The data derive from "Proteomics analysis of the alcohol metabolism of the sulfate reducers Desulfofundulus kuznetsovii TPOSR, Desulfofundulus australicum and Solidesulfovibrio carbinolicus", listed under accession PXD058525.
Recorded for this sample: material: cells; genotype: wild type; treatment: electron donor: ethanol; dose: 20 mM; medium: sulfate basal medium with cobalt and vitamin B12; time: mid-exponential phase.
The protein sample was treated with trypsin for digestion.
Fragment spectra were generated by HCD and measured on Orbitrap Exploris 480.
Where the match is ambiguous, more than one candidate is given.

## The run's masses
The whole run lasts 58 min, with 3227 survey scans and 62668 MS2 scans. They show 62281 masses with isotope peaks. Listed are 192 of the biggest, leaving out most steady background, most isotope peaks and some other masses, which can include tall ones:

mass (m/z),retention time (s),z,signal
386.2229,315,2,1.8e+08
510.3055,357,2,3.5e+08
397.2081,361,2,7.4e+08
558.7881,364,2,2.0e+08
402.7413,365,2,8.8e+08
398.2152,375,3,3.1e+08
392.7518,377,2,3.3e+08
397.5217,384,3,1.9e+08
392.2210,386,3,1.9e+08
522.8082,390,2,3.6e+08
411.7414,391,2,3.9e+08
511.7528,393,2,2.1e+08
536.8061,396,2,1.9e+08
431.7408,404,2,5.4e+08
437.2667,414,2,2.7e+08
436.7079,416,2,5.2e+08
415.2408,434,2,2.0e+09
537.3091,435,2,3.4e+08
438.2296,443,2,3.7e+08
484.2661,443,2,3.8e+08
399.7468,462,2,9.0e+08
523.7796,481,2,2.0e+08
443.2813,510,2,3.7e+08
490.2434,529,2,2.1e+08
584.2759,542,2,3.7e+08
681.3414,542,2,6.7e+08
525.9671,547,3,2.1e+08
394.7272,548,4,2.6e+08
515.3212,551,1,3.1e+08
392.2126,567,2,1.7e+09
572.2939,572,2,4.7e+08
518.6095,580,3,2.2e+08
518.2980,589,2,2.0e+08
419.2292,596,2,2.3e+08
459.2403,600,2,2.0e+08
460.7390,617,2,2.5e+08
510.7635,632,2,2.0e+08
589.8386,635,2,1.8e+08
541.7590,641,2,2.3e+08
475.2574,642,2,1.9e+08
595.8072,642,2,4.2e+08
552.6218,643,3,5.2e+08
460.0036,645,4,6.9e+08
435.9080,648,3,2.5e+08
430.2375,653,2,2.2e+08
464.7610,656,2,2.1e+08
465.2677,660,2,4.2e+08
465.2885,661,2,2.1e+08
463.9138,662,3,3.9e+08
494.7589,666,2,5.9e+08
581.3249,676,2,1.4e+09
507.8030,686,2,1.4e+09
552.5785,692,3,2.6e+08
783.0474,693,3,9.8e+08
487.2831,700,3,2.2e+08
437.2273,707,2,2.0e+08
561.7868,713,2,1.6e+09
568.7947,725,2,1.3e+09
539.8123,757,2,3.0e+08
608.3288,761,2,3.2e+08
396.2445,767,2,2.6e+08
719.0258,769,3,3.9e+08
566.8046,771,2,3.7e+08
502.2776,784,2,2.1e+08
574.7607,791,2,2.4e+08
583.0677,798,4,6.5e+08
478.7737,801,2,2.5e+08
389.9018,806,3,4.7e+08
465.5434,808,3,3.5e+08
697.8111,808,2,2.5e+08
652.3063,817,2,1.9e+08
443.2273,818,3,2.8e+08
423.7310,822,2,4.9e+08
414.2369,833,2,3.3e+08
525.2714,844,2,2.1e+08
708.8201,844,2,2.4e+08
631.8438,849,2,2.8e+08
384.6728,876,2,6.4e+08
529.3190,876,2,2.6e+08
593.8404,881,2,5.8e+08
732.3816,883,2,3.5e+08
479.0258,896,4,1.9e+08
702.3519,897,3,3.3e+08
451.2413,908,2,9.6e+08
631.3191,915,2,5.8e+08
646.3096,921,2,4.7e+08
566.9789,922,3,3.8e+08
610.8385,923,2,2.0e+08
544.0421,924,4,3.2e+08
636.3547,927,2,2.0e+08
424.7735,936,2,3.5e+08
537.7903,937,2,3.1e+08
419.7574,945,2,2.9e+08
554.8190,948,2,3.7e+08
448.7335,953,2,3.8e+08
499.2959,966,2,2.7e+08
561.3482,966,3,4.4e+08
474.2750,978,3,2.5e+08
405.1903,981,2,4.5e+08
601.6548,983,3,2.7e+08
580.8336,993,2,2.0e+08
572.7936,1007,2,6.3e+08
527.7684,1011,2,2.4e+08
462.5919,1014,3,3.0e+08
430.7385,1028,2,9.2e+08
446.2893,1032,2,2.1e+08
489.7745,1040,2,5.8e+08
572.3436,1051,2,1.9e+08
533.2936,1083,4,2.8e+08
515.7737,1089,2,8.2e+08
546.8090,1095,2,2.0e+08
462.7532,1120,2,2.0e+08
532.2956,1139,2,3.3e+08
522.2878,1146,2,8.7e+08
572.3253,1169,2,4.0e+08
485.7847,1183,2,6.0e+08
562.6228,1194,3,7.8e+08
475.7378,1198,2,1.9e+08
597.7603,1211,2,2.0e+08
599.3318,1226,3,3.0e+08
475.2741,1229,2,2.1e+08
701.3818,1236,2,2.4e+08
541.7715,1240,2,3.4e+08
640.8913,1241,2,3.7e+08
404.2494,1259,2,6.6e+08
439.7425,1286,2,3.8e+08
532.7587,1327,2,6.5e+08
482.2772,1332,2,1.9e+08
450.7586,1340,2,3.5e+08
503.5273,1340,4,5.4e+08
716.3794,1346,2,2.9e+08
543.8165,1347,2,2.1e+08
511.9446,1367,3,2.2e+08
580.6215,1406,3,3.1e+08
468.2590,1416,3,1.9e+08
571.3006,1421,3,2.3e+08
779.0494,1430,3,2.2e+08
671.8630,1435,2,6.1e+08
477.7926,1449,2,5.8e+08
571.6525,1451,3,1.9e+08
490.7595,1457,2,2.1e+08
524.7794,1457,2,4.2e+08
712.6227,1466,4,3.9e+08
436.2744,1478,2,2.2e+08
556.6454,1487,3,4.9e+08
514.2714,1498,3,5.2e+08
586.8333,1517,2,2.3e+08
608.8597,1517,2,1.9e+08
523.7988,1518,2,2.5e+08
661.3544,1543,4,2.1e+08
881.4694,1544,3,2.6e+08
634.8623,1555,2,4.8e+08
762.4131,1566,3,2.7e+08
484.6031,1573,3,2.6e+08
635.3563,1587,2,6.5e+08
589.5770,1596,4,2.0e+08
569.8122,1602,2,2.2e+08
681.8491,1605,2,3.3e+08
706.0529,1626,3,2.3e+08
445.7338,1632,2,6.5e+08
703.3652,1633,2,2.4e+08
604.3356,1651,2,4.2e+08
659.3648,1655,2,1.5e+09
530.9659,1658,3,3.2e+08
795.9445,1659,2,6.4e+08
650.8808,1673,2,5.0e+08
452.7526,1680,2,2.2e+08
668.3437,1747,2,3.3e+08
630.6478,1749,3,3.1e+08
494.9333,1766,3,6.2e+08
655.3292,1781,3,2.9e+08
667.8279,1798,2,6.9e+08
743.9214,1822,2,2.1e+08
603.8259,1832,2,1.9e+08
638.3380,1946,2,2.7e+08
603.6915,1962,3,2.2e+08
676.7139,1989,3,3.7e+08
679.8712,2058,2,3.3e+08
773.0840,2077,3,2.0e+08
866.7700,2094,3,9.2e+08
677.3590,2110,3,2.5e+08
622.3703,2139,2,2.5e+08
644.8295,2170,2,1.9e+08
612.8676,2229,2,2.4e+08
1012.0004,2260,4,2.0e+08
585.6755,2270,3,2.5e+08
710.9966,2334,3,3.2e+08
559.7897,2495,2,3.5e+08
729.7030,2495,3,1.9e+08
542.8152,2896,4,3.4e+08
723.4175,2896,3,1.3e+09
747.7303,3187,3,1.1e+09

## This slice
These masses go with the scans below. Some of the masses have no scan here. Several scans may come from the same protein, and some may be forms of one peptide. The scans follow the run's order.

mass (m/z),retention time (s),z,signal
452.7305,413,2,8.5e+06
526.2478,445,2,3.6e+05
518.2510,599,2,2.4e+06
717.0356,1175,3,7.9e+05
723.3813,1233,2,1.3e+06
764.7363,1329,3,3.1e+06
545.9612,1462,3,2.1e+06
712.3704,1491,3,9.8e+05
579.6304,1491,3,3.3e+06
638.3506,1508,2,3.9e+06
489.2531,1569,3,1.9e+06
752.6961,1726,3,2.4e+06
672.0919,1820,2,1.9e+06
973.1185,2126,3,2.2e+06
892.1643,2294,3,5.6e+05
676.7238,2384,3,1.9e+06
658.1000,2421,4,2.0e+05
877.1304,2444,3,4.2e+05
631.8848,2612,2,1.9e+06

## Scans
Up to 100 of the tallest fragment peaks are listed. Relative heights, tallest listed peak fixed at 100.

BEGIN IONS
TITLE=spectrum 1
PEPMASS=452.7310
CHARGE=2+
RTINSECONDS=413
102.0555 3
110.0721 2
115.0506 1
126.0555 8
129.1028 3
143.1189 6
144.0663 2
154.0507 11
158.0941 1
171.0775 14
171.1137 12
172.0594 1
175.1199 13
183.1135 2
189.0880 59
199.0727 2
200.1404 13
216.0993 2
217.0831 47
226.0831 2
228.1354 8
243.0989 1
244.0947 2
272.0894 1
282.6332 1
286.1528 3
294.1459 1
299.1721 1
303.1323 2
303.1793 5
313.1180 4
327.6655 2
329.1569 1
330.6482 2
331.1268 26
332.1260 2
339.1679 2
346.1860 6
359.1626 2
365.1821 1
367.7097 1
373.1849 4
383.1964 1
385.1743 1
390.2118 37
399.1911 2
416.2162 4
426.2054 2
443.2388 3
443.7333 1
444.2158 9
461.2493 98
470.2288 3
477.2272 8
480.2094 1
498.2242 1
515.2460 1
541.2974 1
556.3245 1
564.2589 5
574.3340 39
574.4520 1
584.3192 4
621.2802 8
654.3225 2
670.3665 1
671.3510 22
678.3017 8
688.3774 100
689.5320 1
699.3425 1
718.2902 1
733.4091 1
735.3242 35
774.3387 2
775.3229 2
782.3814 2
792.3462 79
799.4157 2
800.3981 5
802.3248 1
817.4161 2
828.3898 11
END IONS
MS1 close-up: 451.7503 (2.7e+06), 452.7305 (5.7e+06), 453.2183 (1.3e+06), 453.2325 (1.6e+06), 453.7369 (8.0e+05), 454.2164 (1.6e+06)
Sequence: SENLASQR (99%)
Peak identities:
  175.12 y1 +R
  303.18 y2 +Q
  390.21 y3 +S
  461.25 y4 +A
  574.33 y5 +L
  688.38 y6 +N
  817.42 y7 +E
  217.08 b2 +SE
  331.13 b3 +N
  444.22 b4 +L
  515.25 b5 +A
  158.09 y1-NH3
  286.15 y2-NH3
  373.18 y3-NH3
  443.24 y4-H2O
  556.32 y5-H2O
  670.37 y6-H2O
  671.35 y6-NH3
  799.42 y7-H2O
  800.40 y7-NH3
  199.07 b2-H2O
  313.12 b3-H2O
  426.21 b4-H2O
  498.22 b5-NH3
  189.09 a2
  303.13 a3
  416.22 a4
  216.10 internal SQ
  226.08 internal EN-H2O
  244.09 internal EN
  299.17 internal NLA
  102.06 imm(E)
Probably co-isolated: LGGGGSMGNR/2 at m/z 453.22, with b2 171.11, b3 228.14, y3 346.19, y4 477.23, y5 564.26, y6 621.28, y7 678.30, y8 735.32, y9 792.35

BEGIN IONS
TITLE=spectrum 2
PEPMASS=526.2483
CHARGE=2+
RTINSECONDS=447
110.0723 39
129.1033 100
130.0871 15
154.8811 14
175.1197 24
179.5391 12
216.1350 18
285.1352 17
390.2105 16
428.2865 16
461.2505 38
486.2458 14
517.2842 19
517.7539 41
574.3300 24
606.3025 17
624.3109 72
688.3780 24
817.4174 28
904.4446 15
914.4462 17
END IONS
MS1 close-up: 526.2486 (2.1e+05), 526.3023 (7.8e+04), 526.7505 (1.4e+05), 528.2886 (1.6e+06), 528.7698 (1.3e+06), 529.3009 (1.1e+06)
Against scan 1, the neutral mass is about 147.03 Da heavier. Recurring here: scan 1's y1, y3, y4, y5, y6 and y7.
Sequence: M[+15.9949]SENLASQR (99%)
Peak identities:
  175.12 y1 +R
  390.21 y3 +SQ
  461.25 y4 +A
  574.33 y5 +L
  688.38 y6 +N
  817.42 y7 +E
  904.44 y8 +S

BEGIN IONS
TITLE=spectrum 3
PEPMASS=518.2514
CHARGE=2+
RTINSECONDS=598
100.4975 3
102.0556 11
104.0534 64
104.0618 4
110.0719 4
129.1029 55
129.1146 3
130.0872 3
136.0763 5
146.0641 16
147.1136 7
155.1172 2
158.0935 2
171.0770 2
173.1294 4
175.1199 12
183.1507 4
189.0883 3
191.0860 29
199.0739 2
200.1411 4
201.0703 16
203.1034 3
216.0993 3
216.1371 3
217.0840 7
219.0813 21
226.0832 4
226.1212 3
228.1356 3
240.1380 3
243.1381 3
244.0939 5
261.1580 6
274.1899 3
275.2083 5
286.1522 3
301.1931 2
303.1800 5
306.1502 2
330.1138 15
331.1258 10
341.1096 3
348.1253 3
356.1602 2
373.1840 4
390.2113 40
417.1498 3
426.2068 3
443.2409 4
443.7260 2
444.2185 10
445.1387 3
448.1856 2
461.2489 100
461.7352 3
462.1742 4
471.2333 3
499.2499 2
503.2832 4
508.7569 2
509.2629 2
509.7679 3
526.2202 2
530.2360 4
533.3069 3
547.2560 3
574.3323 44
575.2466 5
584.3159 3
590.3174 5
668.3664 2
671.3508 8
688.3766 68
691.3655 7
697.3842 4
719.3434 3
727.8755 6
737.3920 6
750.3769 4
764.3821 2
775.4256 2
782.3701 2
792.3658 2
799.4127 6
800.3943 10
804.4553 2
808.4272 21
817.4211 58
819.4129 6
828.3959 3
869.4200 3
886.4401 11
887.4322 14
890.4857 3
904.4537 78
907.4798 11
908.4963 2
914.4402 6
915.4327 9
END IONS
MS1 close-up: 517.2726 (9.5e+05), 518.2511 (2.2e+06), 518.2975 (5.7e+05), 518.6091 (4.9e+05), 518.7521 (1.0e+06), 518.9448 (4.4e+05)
Compared with scan 2, the neutral mass is about 15.99 Da lighter. Shared peaks include that scan's y1, y3, y4, y5, y6, y7 and y8.
Sequence: MSENLASQR (99%)
Peak identities:
  175.12 y1 +R
  303.18 y2 +Q
  390.21 y3 +S
  461.25 y4 +A
  574.33 y5 +L
  688.38 y6 +N
  817.42 y7 +E
  904.45 y8 +S
  219.08 b2 +MS
  348.13 b3 +E
  575.25 b5 +NL
  158.09 y1-NH3
  286.15 y2-NH3
  373.18 y3-NH3
  443.24 y4-H2O
  444.22 y4-NH3
  671.35 y6-NH3
  799.41 y7-H2O
  800.39 y7-NH3
  886.44 y8-H2O
  887.43 y8-NH3
  443.73 y8-H2O^2
  201.07 b2-H2O
  330.11 b3-H2O
  445.14 b4-NH3
  191.09 a2
  547.26 a5
  189.09 internal SE-CO
  199.07 internal SE-H2O
  200.14 internal NL-CO
  216.10 internal SQ
  217.08 internal SE
  226.08 internal EN-H2O
  228.14 internal NL
  244.09 internal EN
  331.13 internal SEN
  102.06 imm(E)
  104.05 imm(M)
  129.11 imm(R)

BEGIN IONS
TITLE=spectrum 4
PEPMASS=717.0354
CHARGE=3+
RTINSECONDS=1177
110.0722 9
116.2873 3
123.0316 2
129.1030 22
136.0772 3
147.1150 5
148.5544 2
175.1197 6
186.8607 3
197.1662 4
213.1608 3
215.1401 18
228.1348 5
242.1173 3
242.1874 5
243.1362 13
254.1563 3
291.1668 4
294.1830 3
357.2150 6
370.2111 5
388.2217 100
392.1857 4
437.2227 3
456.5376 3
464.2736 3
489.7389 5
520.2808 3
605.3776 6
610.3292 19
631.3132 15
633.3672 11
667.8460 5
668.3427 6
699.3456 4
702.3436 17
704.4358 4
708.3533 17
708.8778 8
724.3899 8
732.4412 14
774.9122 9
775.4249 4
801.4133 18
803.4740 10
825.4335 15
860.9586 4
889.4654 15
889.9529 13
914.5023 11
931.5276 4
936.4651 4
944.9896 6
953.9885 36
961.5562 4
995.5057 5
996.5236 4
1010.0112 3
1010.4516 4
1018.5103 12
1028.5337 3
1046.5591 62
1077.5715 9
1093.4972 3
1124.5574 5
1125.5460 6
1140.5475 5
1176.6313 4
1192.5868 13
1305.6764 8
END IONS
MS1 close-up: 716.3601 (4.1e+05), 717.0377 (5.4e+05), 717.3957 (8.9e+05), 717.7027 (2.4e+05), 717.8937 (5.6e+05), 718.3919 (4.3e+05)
Sequence: IEEGATTLDYEPEEIKRR (99%)
Peak identities:
  175.12 y1 +R
  464.27 y7^2
  610.33 y9^2 +YE
  667.85 y10^2 +D
  724.39 y11^2 +L
  774.91 y12^2 +T
  825.43 y13^2 +T
  860.96 y14^2 +A
  889.47 y15^2 +G
  953.99 y16^2 +E
  1018.51 y17^2 +E
  243.14 b2 +IE
  702.34 b7
  1093.50 b10 +LDY
  520.28 y8-NH3^2
  944.99 y16-H2O^2
  1010.01 y17-NH3^2
  215.14 a2
  392.19 internal LDY
  136.08 imm(Y)
  668.34 y10^2 iso1
Probably co-isolated: KLDYLVAGADPGSK/2 at m/z 717.40, with y1 147.12, b2 242.19, y3 291.17, b3 357.22, y4 388.22, y7 631.31, b5 633.37, b6 732.44, y9 801.41, b7 803.47, y10 914.50, b9 931.53, b10 1046.56, y11 1077.57, y13 1305.68

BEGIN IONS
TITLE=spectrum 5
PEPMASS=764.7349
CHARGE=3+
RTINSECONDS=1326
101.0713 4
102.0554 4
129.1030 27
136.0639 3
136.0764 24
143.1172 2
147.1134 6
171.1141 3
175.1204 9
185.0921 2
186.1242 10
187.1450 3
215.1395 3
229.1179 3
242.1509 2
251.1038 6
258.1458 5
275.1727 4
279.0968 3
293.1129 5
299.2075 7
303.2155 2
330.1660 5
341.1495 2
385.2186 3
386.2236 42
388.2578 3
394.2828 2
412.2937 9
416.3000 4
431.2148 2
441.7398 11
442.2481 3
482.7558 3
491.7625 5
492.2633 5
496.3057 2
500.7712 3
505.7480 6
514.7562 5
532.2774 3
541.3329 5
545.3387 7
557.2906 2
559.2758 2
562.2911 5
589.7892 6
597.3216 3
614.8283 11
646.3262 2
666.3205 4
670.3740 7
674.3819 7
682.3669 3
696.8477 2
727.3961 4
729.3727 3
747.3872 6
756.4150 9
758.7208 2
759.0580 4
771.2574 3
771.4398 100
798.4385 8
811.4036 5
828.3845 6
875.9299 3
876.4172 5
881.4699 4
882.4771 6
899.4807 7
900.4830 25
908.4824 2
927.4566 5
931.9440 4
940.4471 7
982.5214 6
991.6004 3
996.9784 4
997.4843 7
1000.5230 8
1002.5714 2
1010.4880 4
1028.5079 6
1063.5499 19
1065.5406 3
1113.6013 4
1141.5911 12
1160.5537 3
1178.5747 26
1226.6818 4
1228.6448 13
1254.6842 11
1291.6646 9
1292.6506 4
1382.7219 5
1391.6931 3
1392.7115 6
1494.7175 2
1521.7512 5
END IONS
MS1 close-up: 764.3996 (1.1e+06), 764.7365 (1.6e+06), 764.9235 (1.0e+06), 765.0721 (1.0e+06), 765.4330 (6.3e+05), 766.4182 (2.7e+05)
Sequence: LGKIEEGATTLDYEPEEIKR picked at isotope +1 (99%)
Peak identities:
  175.12 y1 +R
  303.22 y2 +K
  416.30 y3 +I
  545.34 y4 +E
  674.38 y5 +E
  771.44 y6 +P
  386.22 y6^2
  900.48 y7 +E
  1063.55 y8 +Y
  532.28 y8^2
  1178.57 y9 +D
  589.79 y9^2
  1291.66 y10 +L
  646.33 y10^2
  1392.71 y11 +T
  696.85 y11^2
  747.39 y12^2 +T
  811.40 y14^2 +GA
  875.93 y15^2 +E
  940.45 y16^2 +E
  996.98 y17^2 +I
  171.11 b2 +LG
  299.21 b3 +K
  412.29 b4 +I
  541.33 b5 +E
  670.37 b6 +E
  727.40 b7 +G
  798.44 b8 +A
  899.48 b9 +T
  1000.52 b10 +T
  500.77 b10^2
  1113.60 b11 +L
  1228.64 b12 +D
  614.83 b12^2
  1391.69 b13 +Y
  882.48 y7-H2O
  1160.55 y9-H2O
  931.94 y16-NH3^2
  394.28 b4-H2O
  881.47 b9-H2O
  441.74 b9-NH3^2
  982.52 b10-H2O
  491.76 b10-H2O^2
  492.26 b10-NH3^2
  143.12 a2
  758.72 precursor-NH3^3
  186.12 internal GK
  187.15 internal TL-CO
  215.14 internal TL
  229.12 internal LD
  251.10 internal DY-CO
  279.10 internal DY
  293.11 internal YE
  330.17 internal TLD
  431.21 internal TTLD
  597.32 internal PEEIK
  102.06 imm(E)
  136.08 imm(Y)
  759.06 precursor-NH3^3 iso1
  997.48 y17^2 iso1

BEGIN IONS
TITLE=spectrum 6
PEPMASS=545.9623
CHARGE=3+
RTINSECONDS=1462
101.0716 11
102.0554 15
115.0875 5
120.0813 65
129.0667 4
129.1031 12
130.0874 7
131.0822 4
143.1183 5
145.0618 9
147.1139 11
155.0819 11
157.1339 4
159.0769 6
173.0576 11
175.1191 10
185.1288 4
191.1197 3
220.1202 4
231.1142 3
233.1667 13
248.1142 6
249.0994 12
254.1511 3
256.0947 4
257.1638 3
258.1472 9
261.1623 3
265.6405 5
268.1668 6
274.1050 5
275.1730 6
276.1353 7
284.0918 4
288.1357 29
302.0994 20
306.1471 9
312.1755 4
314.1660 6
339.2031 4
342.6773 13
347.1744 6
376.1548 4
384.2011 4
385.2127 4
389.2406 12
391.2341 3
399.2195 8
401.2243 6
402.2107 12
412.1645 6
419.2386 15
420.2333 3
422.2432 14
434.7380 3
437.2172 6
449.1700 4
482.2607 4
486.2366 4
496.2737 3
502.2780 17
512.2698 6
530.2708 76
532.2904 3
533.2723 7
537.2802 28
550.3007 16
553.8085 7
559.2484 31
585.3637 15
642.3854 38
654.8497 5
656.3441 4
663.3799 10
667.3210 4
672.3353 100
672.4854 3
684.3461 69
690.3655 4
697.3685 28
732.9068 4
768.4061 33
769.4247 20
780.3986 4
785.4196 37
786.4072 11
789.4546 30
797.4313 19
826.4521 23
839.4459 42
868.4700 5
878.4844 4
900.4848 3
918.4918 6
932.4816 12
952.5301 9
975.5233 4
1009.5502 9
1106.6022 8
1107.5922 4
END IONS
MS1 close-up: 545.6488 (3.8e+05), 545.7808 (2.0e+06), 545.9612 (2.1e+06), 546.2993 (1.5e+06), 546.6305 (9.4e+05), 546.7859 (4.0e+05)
Sequence: RGSTQPGLAAFQFQK (99%)
Peak identities:
  147.11 y1 +K
  275.17 y2 +Q
  422.24 y3 +F
  550.30 y4 +Q
  697.37 y5 +F
  768.41 y6 +A
  839.45 y7 +A
  952.53 y8 +L
  1009.55 y9 +G
  1106.60 y10 +P
  553.81 y10^2
  402.21 b4
  530.27 b5 +Q
  265.64 b5^2
  314.17 b6^2 +P
  684.35 b7 +G
  342.68 b7^2
  797.43 b8 +L
  399.22 b8^2
  868.47 b9 +A
  434.74 b9^2
  129.10 y1-H2O
  130.09 y1-NH3
  257.16 y2-H2O
  258.15 y2-NH3
  532.29 y4-H2O
  533.27 y4-NH3
  384.20 b4-H2O
  667.32 b7-NH3
  780.40 b8-NH3
  502.28 a5
  145.06 internal GS
  155.08 internal PG
  157.13 internal LA-CO
  185.13 internal LA
  268.17 internal PGL
  276.14 internal FQ
  339.20 internal PGLA
  347.17 internal AFQ
  101.07 imm(Q)
  120.08 imm(F)

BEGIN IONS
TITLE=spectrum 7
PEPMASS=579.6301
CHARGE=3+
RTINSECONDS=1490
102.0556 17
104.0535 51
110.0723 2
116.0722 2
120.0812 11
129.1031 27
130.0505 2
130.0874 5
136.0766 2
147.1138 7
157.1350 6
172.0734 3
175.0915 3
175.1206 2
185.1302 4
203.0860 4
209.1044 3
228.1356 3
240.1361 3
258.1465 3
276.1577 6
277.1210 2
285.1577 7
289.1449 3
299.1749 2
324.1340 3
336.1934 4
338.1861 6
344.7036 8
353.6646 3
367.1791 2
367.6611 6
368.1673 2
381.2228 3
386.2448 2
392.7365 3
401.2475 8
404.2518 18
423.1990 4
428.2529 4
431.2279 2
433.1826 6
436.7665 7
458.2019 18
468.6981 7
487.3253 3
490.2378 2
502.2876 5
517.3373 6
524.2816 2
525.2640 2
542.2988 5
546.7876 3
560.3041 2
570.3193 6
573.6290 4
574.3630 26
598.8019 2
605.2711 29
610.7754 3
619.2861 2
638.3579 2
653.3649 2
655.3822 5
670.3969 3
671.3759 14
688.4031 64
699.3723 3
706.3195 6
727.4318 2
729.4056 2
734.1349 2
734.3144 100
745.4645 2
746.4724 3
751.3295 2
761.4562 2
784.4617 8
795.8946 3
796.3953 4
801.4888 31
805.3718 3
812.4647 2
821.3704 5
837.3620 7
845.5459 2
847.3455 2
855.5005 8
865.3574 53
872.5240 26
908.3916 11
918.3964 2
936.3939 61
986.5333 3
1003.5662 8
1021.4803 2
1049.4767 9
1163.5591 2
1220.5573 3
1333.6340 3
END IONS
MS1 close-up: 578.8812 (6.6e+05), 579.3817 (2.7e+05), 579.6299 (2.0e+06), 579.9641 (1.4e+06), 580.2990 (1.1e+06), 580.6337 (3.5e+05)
Sequence: DRADFEMALNGIKEK (99%)
Peak identities:
  147.11 y1 +K
  276.16 y2 +E
  404.25 y3 +K
  517.34 y4 +I
  574.36 y5 +G
  688.40 y6 +N
  344.70 y6^2
  801.49 y7 +L
  401.25 y7^2
  872.52 y8 +A
  436.77 y8^2
  1003.57 y9 +M
  502.29 y9^2
  458.20 b4
  605.27 b5 +F
  734.31 b6 +E
  367.66 b6^2
  865.36 b7 +M
  433.18 b7^2
  936.39 b8 +A
  468.70 b8^2
  1049.48 b9 +L
  610.78 b11^2 +NG
  1333.63 b12 +I
  795.89 b14^2 +KE
  129.10 y1-H2O
  130.09 y1-NH3
  258.15 y2-H2O
  386.24 y3-H2O
  670.40 y6-H2O
  671.38 y6-NH3
  336.19 y6-NH3^2
  784.46 y7-NH3
  392.74 y7-NH3^2
  855.50 y8-NH3
  428.25 y8-NH3^2
  986.53 y9-NH3
  847.35 b7-H2O
  706.32 a6
  837.36 a7
  1021.48 a9
  573.63 precursor-H2O^3
  157.14 internal AL-CO
  172.07 internal NG
  175.09 internal MA-CO
  185.13 internal AL
  203.09 internal MA
  228.14 internal LN
  277.12 internal FE
  285.16 internal LNG
  299.17 internal ALN
  102.06 imm(E)
  104.05 imm(M)
  120.08 imm(F)
  796.40 b14^2 iso1

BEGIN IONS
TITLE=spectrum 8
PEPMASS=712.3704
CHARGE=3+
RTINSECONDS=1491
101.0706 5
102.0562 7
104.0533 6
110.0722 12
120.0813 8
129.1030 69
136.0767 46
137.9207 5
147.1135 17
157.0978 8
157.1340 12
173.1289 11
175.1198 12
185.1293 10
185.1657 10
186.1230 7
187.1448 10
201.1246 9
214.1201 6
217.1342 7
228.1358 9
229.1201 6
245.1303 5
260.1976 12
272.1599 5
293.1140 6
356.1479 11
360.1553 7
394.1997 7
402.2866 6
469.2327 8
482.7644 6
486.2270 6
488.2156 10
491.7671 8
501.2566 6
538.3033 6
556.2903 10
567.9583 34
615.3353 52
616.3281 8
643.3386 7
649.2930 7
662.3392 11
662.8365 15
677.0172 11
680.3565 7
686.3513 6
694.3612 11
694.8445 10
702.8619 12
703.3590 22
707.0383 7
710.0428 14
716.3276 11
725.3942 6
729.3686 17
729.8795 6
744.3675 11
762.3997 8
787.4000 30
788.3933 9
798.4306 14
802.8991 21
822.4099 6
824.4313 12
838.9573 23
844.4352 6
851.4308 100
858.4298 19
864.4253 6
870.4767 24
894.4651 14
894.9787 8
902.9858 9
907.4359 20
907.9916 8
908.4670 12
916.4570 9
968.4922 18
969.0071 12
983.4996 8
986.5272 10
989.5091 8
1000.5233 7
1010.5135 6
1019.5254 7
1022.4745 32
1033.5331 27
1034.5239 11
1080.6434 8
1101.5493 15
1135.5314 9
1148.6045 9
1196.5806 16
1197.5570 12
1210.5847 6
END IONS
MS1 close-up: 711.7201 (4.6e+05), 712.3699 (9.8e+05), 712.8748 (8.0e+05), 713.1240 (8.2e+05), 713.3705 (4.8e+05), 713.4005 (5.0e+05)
Sequence: LGKIEEGATTLDYEPEEIK (90%)
Peak identities:
  147.11 y1 +K
  260.20 y2 +I
  615.34 y5 +PEE
  744.37 y6 +E
  907.44 y7 +Y
  1022.47 y8 +D
  1135.53 y9 +L
  798.43 b8
  1000.52 b10 +TT
  129.10 y1-H2O
  501.26 y4-NH3
  983.50 b10-NH3
  491.77 b10-H2O^2
  136.08 imm(Y)

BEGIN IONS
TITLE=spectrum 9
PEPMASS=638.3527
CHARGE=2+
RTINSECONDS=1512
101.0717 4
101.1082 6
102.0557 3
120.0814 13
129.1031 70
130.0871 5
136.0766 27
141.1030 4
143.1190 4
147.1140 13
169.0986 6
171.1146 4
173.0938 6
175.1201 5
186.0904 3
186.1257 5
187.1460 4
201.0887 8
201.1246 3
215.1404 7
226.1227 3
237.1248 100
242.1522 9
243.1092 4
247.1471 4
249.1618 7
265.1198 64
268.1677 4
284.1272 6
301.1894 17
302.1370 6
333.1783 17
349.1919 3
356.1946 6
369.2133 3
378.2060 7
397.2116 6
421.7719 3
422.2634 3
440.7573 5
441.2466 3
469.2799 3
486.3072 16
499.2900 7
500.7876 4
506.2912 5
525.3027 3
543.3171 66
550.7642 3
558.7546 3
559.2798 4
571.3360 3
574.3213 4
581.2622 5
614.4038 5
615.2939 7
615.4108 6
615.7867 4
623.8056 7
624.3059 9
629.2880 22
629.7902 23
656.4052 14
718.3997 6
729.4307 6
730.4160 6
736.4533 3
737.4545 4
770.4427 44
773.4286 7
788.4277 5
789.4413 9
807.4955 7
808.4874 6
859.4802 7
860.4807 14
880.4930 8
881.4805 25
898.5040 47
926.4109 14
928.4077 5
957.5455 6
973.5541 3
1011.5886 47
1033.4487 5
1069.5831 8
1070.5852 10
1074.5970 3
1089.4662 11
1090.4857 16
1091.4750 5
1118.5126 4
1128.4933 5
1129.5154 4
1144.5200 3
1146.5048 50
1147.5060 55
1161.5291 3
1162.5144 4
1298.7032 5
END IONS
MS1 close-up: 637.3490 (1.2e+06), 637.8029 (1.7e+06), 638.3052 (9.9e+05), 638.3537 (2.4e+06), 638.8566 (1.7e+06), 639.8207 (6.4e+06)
Sequence: TYIQNLPIGEK (99%)
Peak identities:
  147.11 y1 +K
  333.18 y3 +GE
  543.32 y5 +PI
  656.41 y6 +L
  770.44 y7 +N
  898.50 y8 +Q
  1011.59 y9 +I
  506.29 y9^2
  265.12 b2 +TY
  378.21 b3 +I
  129.10 y1-H2O
  130.09 y1-NH3
  525.30 y5-H2O
  880.49 y8-H2O
  881.48 y8-NH3
  441.25 y8-NH3^2
  237.12 a2
  242.15 internal IQ
  243.11 internal QN
  268.17 internal PIG
  356.19 internal IQN
  397.21 internal PIGE
  469.28 internal IQNL
  101.07 imm(Q)
  101.11 imm(K)
  102.06 imm(E)
  136.08 imm(Y)
Probably co-isolated: GLVRPGGVAFDLDKPTIR/3 at m/z 637.70, with b2 171.11, y1 175.12, y4 486.31, y5 614.40, y6 729.43, b8 736.45, y8 957.55, b11 1069.58

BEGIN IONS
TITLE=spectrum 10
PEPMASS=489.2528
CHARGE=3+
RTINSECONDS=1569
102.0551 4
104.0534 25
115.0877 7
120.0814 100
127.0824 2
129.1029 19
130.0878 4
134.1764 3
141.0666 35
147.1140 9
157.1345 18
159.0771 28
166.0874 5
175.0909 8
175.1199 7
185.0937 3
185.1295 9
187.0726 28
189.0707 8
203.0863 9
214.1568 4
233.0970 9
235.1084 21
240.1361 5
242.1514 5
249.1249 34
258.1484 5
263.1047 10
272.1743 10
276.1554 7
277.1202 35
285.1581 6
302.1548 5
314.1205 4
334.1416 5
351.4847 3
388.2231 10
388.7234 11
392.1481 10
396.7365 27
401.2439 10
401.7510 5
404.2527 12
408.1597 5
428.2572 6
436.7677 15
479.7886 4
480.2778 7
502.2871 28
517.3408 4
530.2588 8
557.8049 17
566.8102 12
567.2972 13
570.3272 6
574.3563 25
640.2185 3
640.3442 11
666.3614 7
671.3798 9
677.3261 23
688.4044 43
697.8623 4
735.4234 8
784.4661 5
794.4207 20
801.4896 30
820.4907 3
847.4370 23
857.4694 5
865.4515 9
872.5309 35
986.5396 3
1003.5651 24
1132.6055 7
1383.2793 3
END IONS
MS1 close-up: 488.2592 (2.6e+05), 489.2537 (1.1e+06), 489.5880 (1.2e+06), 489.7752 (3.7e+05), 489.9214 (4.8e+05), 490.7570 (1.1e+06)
Relative to scan 7, the neutral mass is about 271.13 Da lighter. The peaks in common include scan 7's y5, y6, y7, y7^2, y8, y8^2, y9 and y9^2. Shifted by that mass: that scan's b4 to 187.07 (b2 here), b5 to 334.14 (b3 here).
Sequence: ADFEMALNGIKEK (99%)
Peak identities:
  147.11 y1 +K
  276.16 y2 +E
  404.25 y3 +K
  517.34 y4 +I
  574.36 y5 +G
  688.40 y6 +N
  801.49 y7 +L
  401.24 y7^2
  872.53 y8 +A
  436.77 y8^2
  1003.57 y9 +M
  502.29 y9^2
  1132.61 y10 +E
  566.81 y10^2
  640.34 y11^2 +F
  697.86 y12^2 +D
  187.07 b2 +AD
  334.14 b3 +F
  129.10 y1-H2O
  130.09 y1-NH3
  258.15 y2-H2O
  671.38 y6-NH3
  784.47 y7-NH3
  428.26 y8-NH3^2
  986.54 y9-NH3
  557.80 y10-H2O^2
  159.08 a2
  157.13 internal AL-CO
  175.09 internal MA-CO
  185.13 internal AL
  203.09 internal MA
  235.11 internal DF-CO
  249.12 internal FE-CO
  263.10 internal DF
  277.12 internal FE
  285.16 internal LNG
  392.15 internal DFE
  408.16 internal FEM
  102.06 imm(E)
  104.05 imm(M)
  120.08 imm(F)

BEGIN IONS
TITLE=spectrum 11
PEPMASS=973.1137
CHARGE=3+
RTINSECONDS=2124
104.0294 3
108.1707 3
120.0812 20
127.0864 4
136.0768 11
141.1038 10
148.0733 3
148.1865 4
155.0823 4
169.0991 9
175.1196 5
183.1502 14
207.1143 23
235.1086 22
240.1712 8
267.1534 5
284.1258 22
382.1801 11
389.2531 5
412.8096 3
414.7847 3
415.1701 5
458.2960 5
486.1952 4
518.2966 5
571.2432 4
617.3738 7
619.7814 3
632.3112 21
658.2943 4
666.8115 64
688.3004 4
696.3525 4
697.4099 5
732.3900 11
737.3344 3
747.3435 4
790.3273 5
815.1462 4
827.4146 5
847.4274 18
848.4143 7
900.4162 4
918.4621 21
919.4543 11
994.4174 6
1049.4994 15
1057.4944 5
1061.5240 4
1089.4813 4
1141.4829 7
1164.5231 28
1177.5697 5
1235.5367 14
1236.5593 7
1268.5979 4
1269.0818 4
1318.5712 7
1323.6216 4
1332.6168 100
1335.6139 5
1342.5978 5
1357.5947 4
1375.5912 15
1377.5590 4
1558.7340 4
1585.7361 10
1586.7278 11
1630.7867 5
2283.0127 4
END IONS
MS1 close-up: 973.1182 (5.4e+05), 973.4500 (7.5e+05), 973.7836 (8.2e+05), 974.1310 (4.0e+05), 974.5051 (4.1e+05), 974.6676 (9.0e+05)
Sequence: AYFFDDKGGSTEGPIPADMADDVETLR (99%)
Peak identities:
  175.12 y1 +R
  389.25 y3 +TL
  518.30 y4 +E
  617.37 y5 +V
  732.39 y6 +D
  847.43 y7 +D
  918.46 y8 +A
  1049.50 y9 +M
  1164.52 y10 +D
  1332.62 y12 +PA
  666.81 y12^2
  1268.60 y24^2
  235.11 b2 +AY
  382.18 b3 +F
  1318.57 b12
  1375.59 b13 +G
  688.30 b13^2
  1585.74 b15 +PI
  658.29 y12-NH3^2
  1357.59 b13-H2O
  2283.01 b22-H2O
  207.11 a2
  127.09 internal GP-CO
  141.10 internal PA-CO
  155.08 internal GP
  169.10 internal PA
  284.13 internal EGP
  415.17 internal PADM
  120.08 imm(F)
  136.08 imm(Y)
  1586.73 b15 iso1

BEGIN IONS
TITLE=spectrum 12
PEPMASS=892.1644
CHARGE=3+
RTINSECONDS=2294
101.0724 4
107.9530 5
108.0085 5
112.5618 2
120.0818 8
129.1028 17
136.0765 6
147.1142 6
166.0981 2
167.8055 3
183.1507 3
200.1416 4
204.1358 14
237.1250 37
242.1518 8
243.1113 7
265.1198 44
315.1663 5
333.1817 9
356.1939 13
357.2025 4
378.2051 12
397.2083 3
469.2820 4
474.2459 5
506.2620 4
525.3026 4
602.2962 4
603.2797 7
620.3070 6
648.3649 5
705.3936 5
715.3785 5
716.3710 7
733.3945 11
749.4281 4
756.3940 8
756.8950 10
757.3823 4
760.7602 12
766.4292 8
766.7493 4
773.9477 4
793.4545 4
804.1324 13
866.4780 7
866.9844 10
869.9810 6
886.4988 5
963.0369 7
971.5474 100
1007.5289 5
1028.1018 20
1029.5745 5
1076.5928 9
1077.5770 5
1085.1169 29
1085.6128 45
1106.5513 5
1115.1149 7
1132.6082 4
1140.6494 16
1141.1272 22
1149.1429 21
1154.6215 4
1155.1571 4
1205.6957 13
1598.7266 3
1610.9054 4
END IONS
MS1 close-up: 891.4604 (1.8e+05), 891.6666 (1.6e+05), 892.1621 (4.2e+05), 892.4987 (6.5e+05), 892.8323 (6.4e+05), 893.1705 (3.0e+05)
Relative to scan 9, the neutral mass is about 1398.78 Da heavier. The peaks in common include that scan's b2, b3 and y1. Moved by the same mass, divided by the ion's charge: scan 9's y9^2 to 1205.70 (y22^2 here).
Sequence: TYIQNLPIGEKEAFRGVVNVLEGK (90%)
Peak identities:
  147.11 y1 +K
  204.14 y2 +G
  333.18 y3 +E
  866.48 y16^2
  971.55 y18^2 +PI
  1028.10 y19^2 +L
  1085.12 y20^2 +N
  1149.14 y21^2 +Q
  766.43 y21^3
  1205.70 y22^2 +I
  265.12 b2 +TY
  378.21 b3 +I
  506.26 b4 +Q
  620.31 b5 +N
  733.39 b6 +L
  1115.11 b20^2
  129.10 y1-H2O
  315.17 y3-H2O
  963.04 y18-NH3^2
  1076.59 y20-NH3^2
  602.30 b5-H2O
  603.28 b5-NH3
  715.38 b6-H2O
  716.37 b6-NH3
  237.13 a2
  705.39 a6
  886.50 precursor-NH3^3
  242.15 internal IQ
  243.11 internal QN
  356.19 internal IQN
  397.21 internal PIGE
  469.28 internal IQNL
  101.07 imm(Q)
  120.08 imm(F)
  136.08 imm(Y)
  866.98 y16^2 iso1
  1085.61 y20^2 iso1

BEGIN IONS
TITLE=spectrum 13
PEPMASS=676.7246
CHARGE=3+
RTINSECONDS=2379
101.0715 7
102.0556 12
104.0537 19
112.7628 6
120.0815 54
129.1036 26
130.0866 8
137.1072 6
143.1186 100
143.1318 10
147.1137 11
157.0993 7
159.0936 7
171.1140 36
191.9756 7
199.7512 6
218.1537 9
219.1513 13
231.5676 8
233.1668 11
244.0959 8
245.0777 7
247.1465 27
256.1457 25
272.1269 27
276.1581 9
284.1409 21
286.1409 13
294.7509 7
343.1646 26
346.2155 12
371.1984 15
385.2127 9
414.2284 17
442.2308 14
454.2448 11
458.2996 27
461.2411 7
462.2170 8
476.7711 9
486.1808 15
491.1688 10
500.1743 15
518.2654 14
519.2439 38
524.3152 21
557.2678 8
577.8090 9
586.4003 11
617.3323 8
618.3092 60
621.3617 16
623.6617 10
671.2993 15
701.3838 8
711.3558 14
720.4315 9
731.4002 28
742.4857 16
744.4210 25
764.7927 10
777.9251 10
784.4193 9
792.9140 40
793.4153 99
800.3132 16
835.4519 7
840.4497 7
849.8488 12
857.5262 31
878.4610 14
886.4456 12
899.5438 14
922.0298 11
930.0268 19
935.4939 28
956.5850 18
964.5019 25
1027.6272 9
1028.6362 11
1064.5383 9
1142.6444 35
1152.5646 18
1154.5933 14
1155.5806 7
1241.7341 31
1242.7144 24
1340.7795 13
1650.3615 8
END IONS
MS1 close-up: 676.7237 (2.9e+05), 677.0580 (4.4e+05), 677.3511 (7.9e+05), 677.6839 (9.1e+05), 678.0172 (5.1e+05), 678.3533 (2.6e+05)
Sequence: AVDGVVFVVDAVDGVKPLTK (99%)
Peak identities:
  147.11 y1 +K
  458.30 y4 +PLT
  586.40 y5 +K
  742.49 y7 +GV
  857.53 y8 +D
  956.59 y9 +V
  1027.63 y10 +A
  1142.64 y11 +D
  1241.73 y12 +V
  621.36 y12^2
  1340.78 y13 +V
  744.42 y14^2 +F
  171.11 b2 +AV
  286.14 b3 +D
  343.16 b4 +G
  442.23 b5 +V
  129.10 y1-H2O
  130.09 y1-NH3
  143.12 a2
  272.13 internal VDG
  346.22 internal VVF
  385.21 internal VVDA
  461.24 internal FVVD
  120.08 imm(F)
  1028.64 y10 iso1
Probably co-isolated: LPVDVPVDEMGFIVGGEEK/3 at m/z 677.35, with y2 276.16, y5 519.24, y6 618.31, b7 720.43, y7 731.40, y8 878.46, y9 935.49, b9 964.50, b11 1152.56

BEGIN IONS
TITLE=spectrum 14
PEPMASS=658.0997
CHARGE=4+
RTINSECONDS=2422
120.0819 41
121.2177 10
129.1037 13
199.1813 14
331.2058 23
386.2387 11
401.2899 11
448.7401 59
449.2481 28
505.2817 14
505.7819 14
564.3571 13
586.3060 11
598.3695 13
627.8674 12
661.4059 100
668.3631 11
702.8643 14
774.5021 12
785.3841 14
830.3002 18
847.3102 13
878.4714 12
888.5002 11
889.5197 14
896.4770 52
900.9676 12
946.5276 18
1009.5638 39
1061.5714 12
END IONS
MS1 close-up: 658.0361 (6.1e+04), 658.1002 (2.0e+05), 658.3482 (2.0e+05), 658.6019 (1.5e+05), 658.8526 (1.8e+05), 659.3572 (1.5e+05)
Sequence: NRHFLLDIPGDGSFNGDLPYLLR (90%)
Peak identities:
  401.29 y3 +LLR
  564.36 y4 +Y
  661.41 y5 +P
  331.21 y5^2
  774.50 y6 +L
  889.52 y7 +D
  946.53 y8 +G
  668.36 b5
  896.48 b7 +LD
  448.74 b7^2
  1009.56 b8 +I
  505.28 b8^2
  785.38 b14^2
  878.47 b7-H2O
  702.86 b13-H2O^2
  120.08 imm(F)
  505.78 b8^2 iso1

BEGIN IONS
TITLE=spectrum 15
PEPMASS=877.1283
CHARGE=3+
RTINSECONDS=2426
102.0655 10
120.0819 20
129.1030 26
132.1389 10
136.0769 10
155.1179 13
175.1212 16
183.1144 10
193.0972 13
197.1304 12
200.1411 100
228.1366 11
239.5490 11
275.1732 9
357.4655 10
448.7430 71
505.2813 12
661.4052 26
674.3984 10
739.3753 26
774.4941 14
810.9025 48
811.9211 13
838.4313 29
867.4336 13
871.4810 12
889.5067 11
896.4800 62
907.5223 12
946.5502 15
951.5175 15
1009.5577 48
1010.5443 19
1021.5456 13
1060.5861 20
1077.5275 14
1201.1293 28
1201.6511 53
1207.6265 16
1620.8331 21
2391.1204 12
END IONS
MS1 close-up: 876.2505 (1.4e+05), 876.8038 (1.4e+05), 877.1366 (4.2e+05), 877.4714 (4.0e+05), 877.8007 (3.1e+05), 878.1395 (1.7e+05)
The same neutral mass as scan 14, at another charge and at about the same time. Recurring here: scan 14's b7, b7^2, b8, b8^2, y5, y6 and y7.
Sequence: NRHFLLDIPGDGSFNGDLPYLLR (90%)
Peak identities:
  175.12 y1 +R
  661.41 y5
  774.49 y6 +L
  889.51 y7 +D
  946.55 y8 +G
  1060.59 y9 +N
  1207.63 y10 +F
  1620.83 y15
  810.90 y15^2
  867.43 y16^2 +I
  136.08 b2^2 +NR
  896.48 b7
  448.74 b7^2
  1009.56 b8 +I
  505.28 b8^2
  120.08 imm(F)

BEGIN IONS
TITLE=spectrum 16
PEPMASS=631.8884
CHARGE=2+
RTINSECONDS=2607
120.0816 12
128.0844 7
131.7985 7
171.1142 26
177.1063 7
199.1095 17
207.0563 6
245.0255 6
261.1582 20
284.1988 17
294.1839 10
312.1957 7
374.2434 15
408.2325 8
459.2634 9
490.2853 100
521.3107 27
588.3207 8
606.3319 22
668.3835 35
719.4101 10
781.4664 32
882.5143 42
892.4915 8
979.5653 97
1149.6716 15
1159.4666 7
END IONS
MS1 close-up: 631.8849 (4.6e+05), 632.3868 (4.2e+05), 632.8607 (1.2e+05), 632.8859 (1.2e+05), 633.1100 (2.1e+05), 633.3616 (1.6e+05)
Sequence: LGLPTLFFINK (90%)
Peak identities:
  261.16 y2 +NK
  374.24 y3 +I
  521.31 y4 +F
  668.38 y5 +F
  781.47 y6 +L
  882.51 y7 +T
  979.57 y8 +P
  490.29 y8^2
  1149.67 y10 +GL
  171.11 b2 +LG
  284.20 b3 +L
  199.11 internal PT
  294.18 internal LPT-H2O
  312.20 internal LPT
  408.23 internal LFF
  459.26 internal PTLF
  606.33 internal PTLFF
  120.08 imm(F)

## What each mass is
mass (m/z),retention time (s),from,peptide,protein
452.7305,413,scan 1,SENLASQR,Elongation factor G (A0A4P6HPS9)
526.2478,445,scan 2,M[+15.9949]SENLASQR,Elongation factor G (A0A4P6HPS9)
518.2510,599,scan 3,MSENLASQR,Elongation factor G (A0A4P6HPS9)
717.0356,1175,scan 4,IEEGATTLDYEPEEIKRR,Elongation factor G (A0A4P6HPS9)
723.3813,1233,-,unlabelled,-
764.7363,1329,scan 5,LGKIEEGATTLDYEPEEIKR picked at isotope +1,Elongation factor G (A0A4P6HPS9)
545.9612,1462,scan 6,RGSTQPGLAAFQFQK,Elongation factor G (A0A4P6HPS9)
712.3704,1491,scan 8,LGKIEEGATTLDYEPEEIK,Elongation factor G (A0A4P6HPS9)
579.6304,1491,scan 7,DRADFEMALNGIKEK,Elongation factor G (A0A4P6HPS9)
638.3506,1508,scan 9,TYIQNLPIGEK,Elongation factor G (A0A4P6HPS9)
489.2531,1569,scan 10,ADFEMALNGIKEK,Elongation factor G (A0A4P6HPS9)
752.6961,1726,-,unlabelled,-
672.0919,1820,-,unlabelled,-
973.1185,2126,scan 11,AYFFDDKGGSTEGPIPADMADDVETLR,Elongation factor G (A0A4P6HPS9)
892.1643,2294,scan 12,TYIQNLPIGEKEAFRGVVNVLEGK,Elongation factor G (A0A4P6HPS9)
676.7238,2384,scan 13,AVDGVVFVVDAVDGVKPLTK,Elongation factor G (A0A4P6HPS9)
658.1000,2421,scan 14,NRHFLLDIPGDGSFNGDLPYLLR,Elongation factor G (A0A4P6HPS9)
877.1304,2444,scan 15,NRHFLLDIPGDGSFNGDLPYLLR,Elongation factor G (A0A4P6HPS9)
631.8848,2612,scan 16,LGLPTLFFINK,Elongation factor G (A0A4P6HPS9)

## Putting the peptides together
- Scans 1, 2, 3, 4, 5, 6, 7, 8, 9, 10, 11, 12, 13, 14, 15 and 16: 14 peptides of Elongation factor G (C3Y92_19550, A0A4P6HPS9, Solidesulfovibrio carbinolicus). These scans cover residues 1-9, 38-115, 124-134, 138-152 and 157-207 of its 689 residues.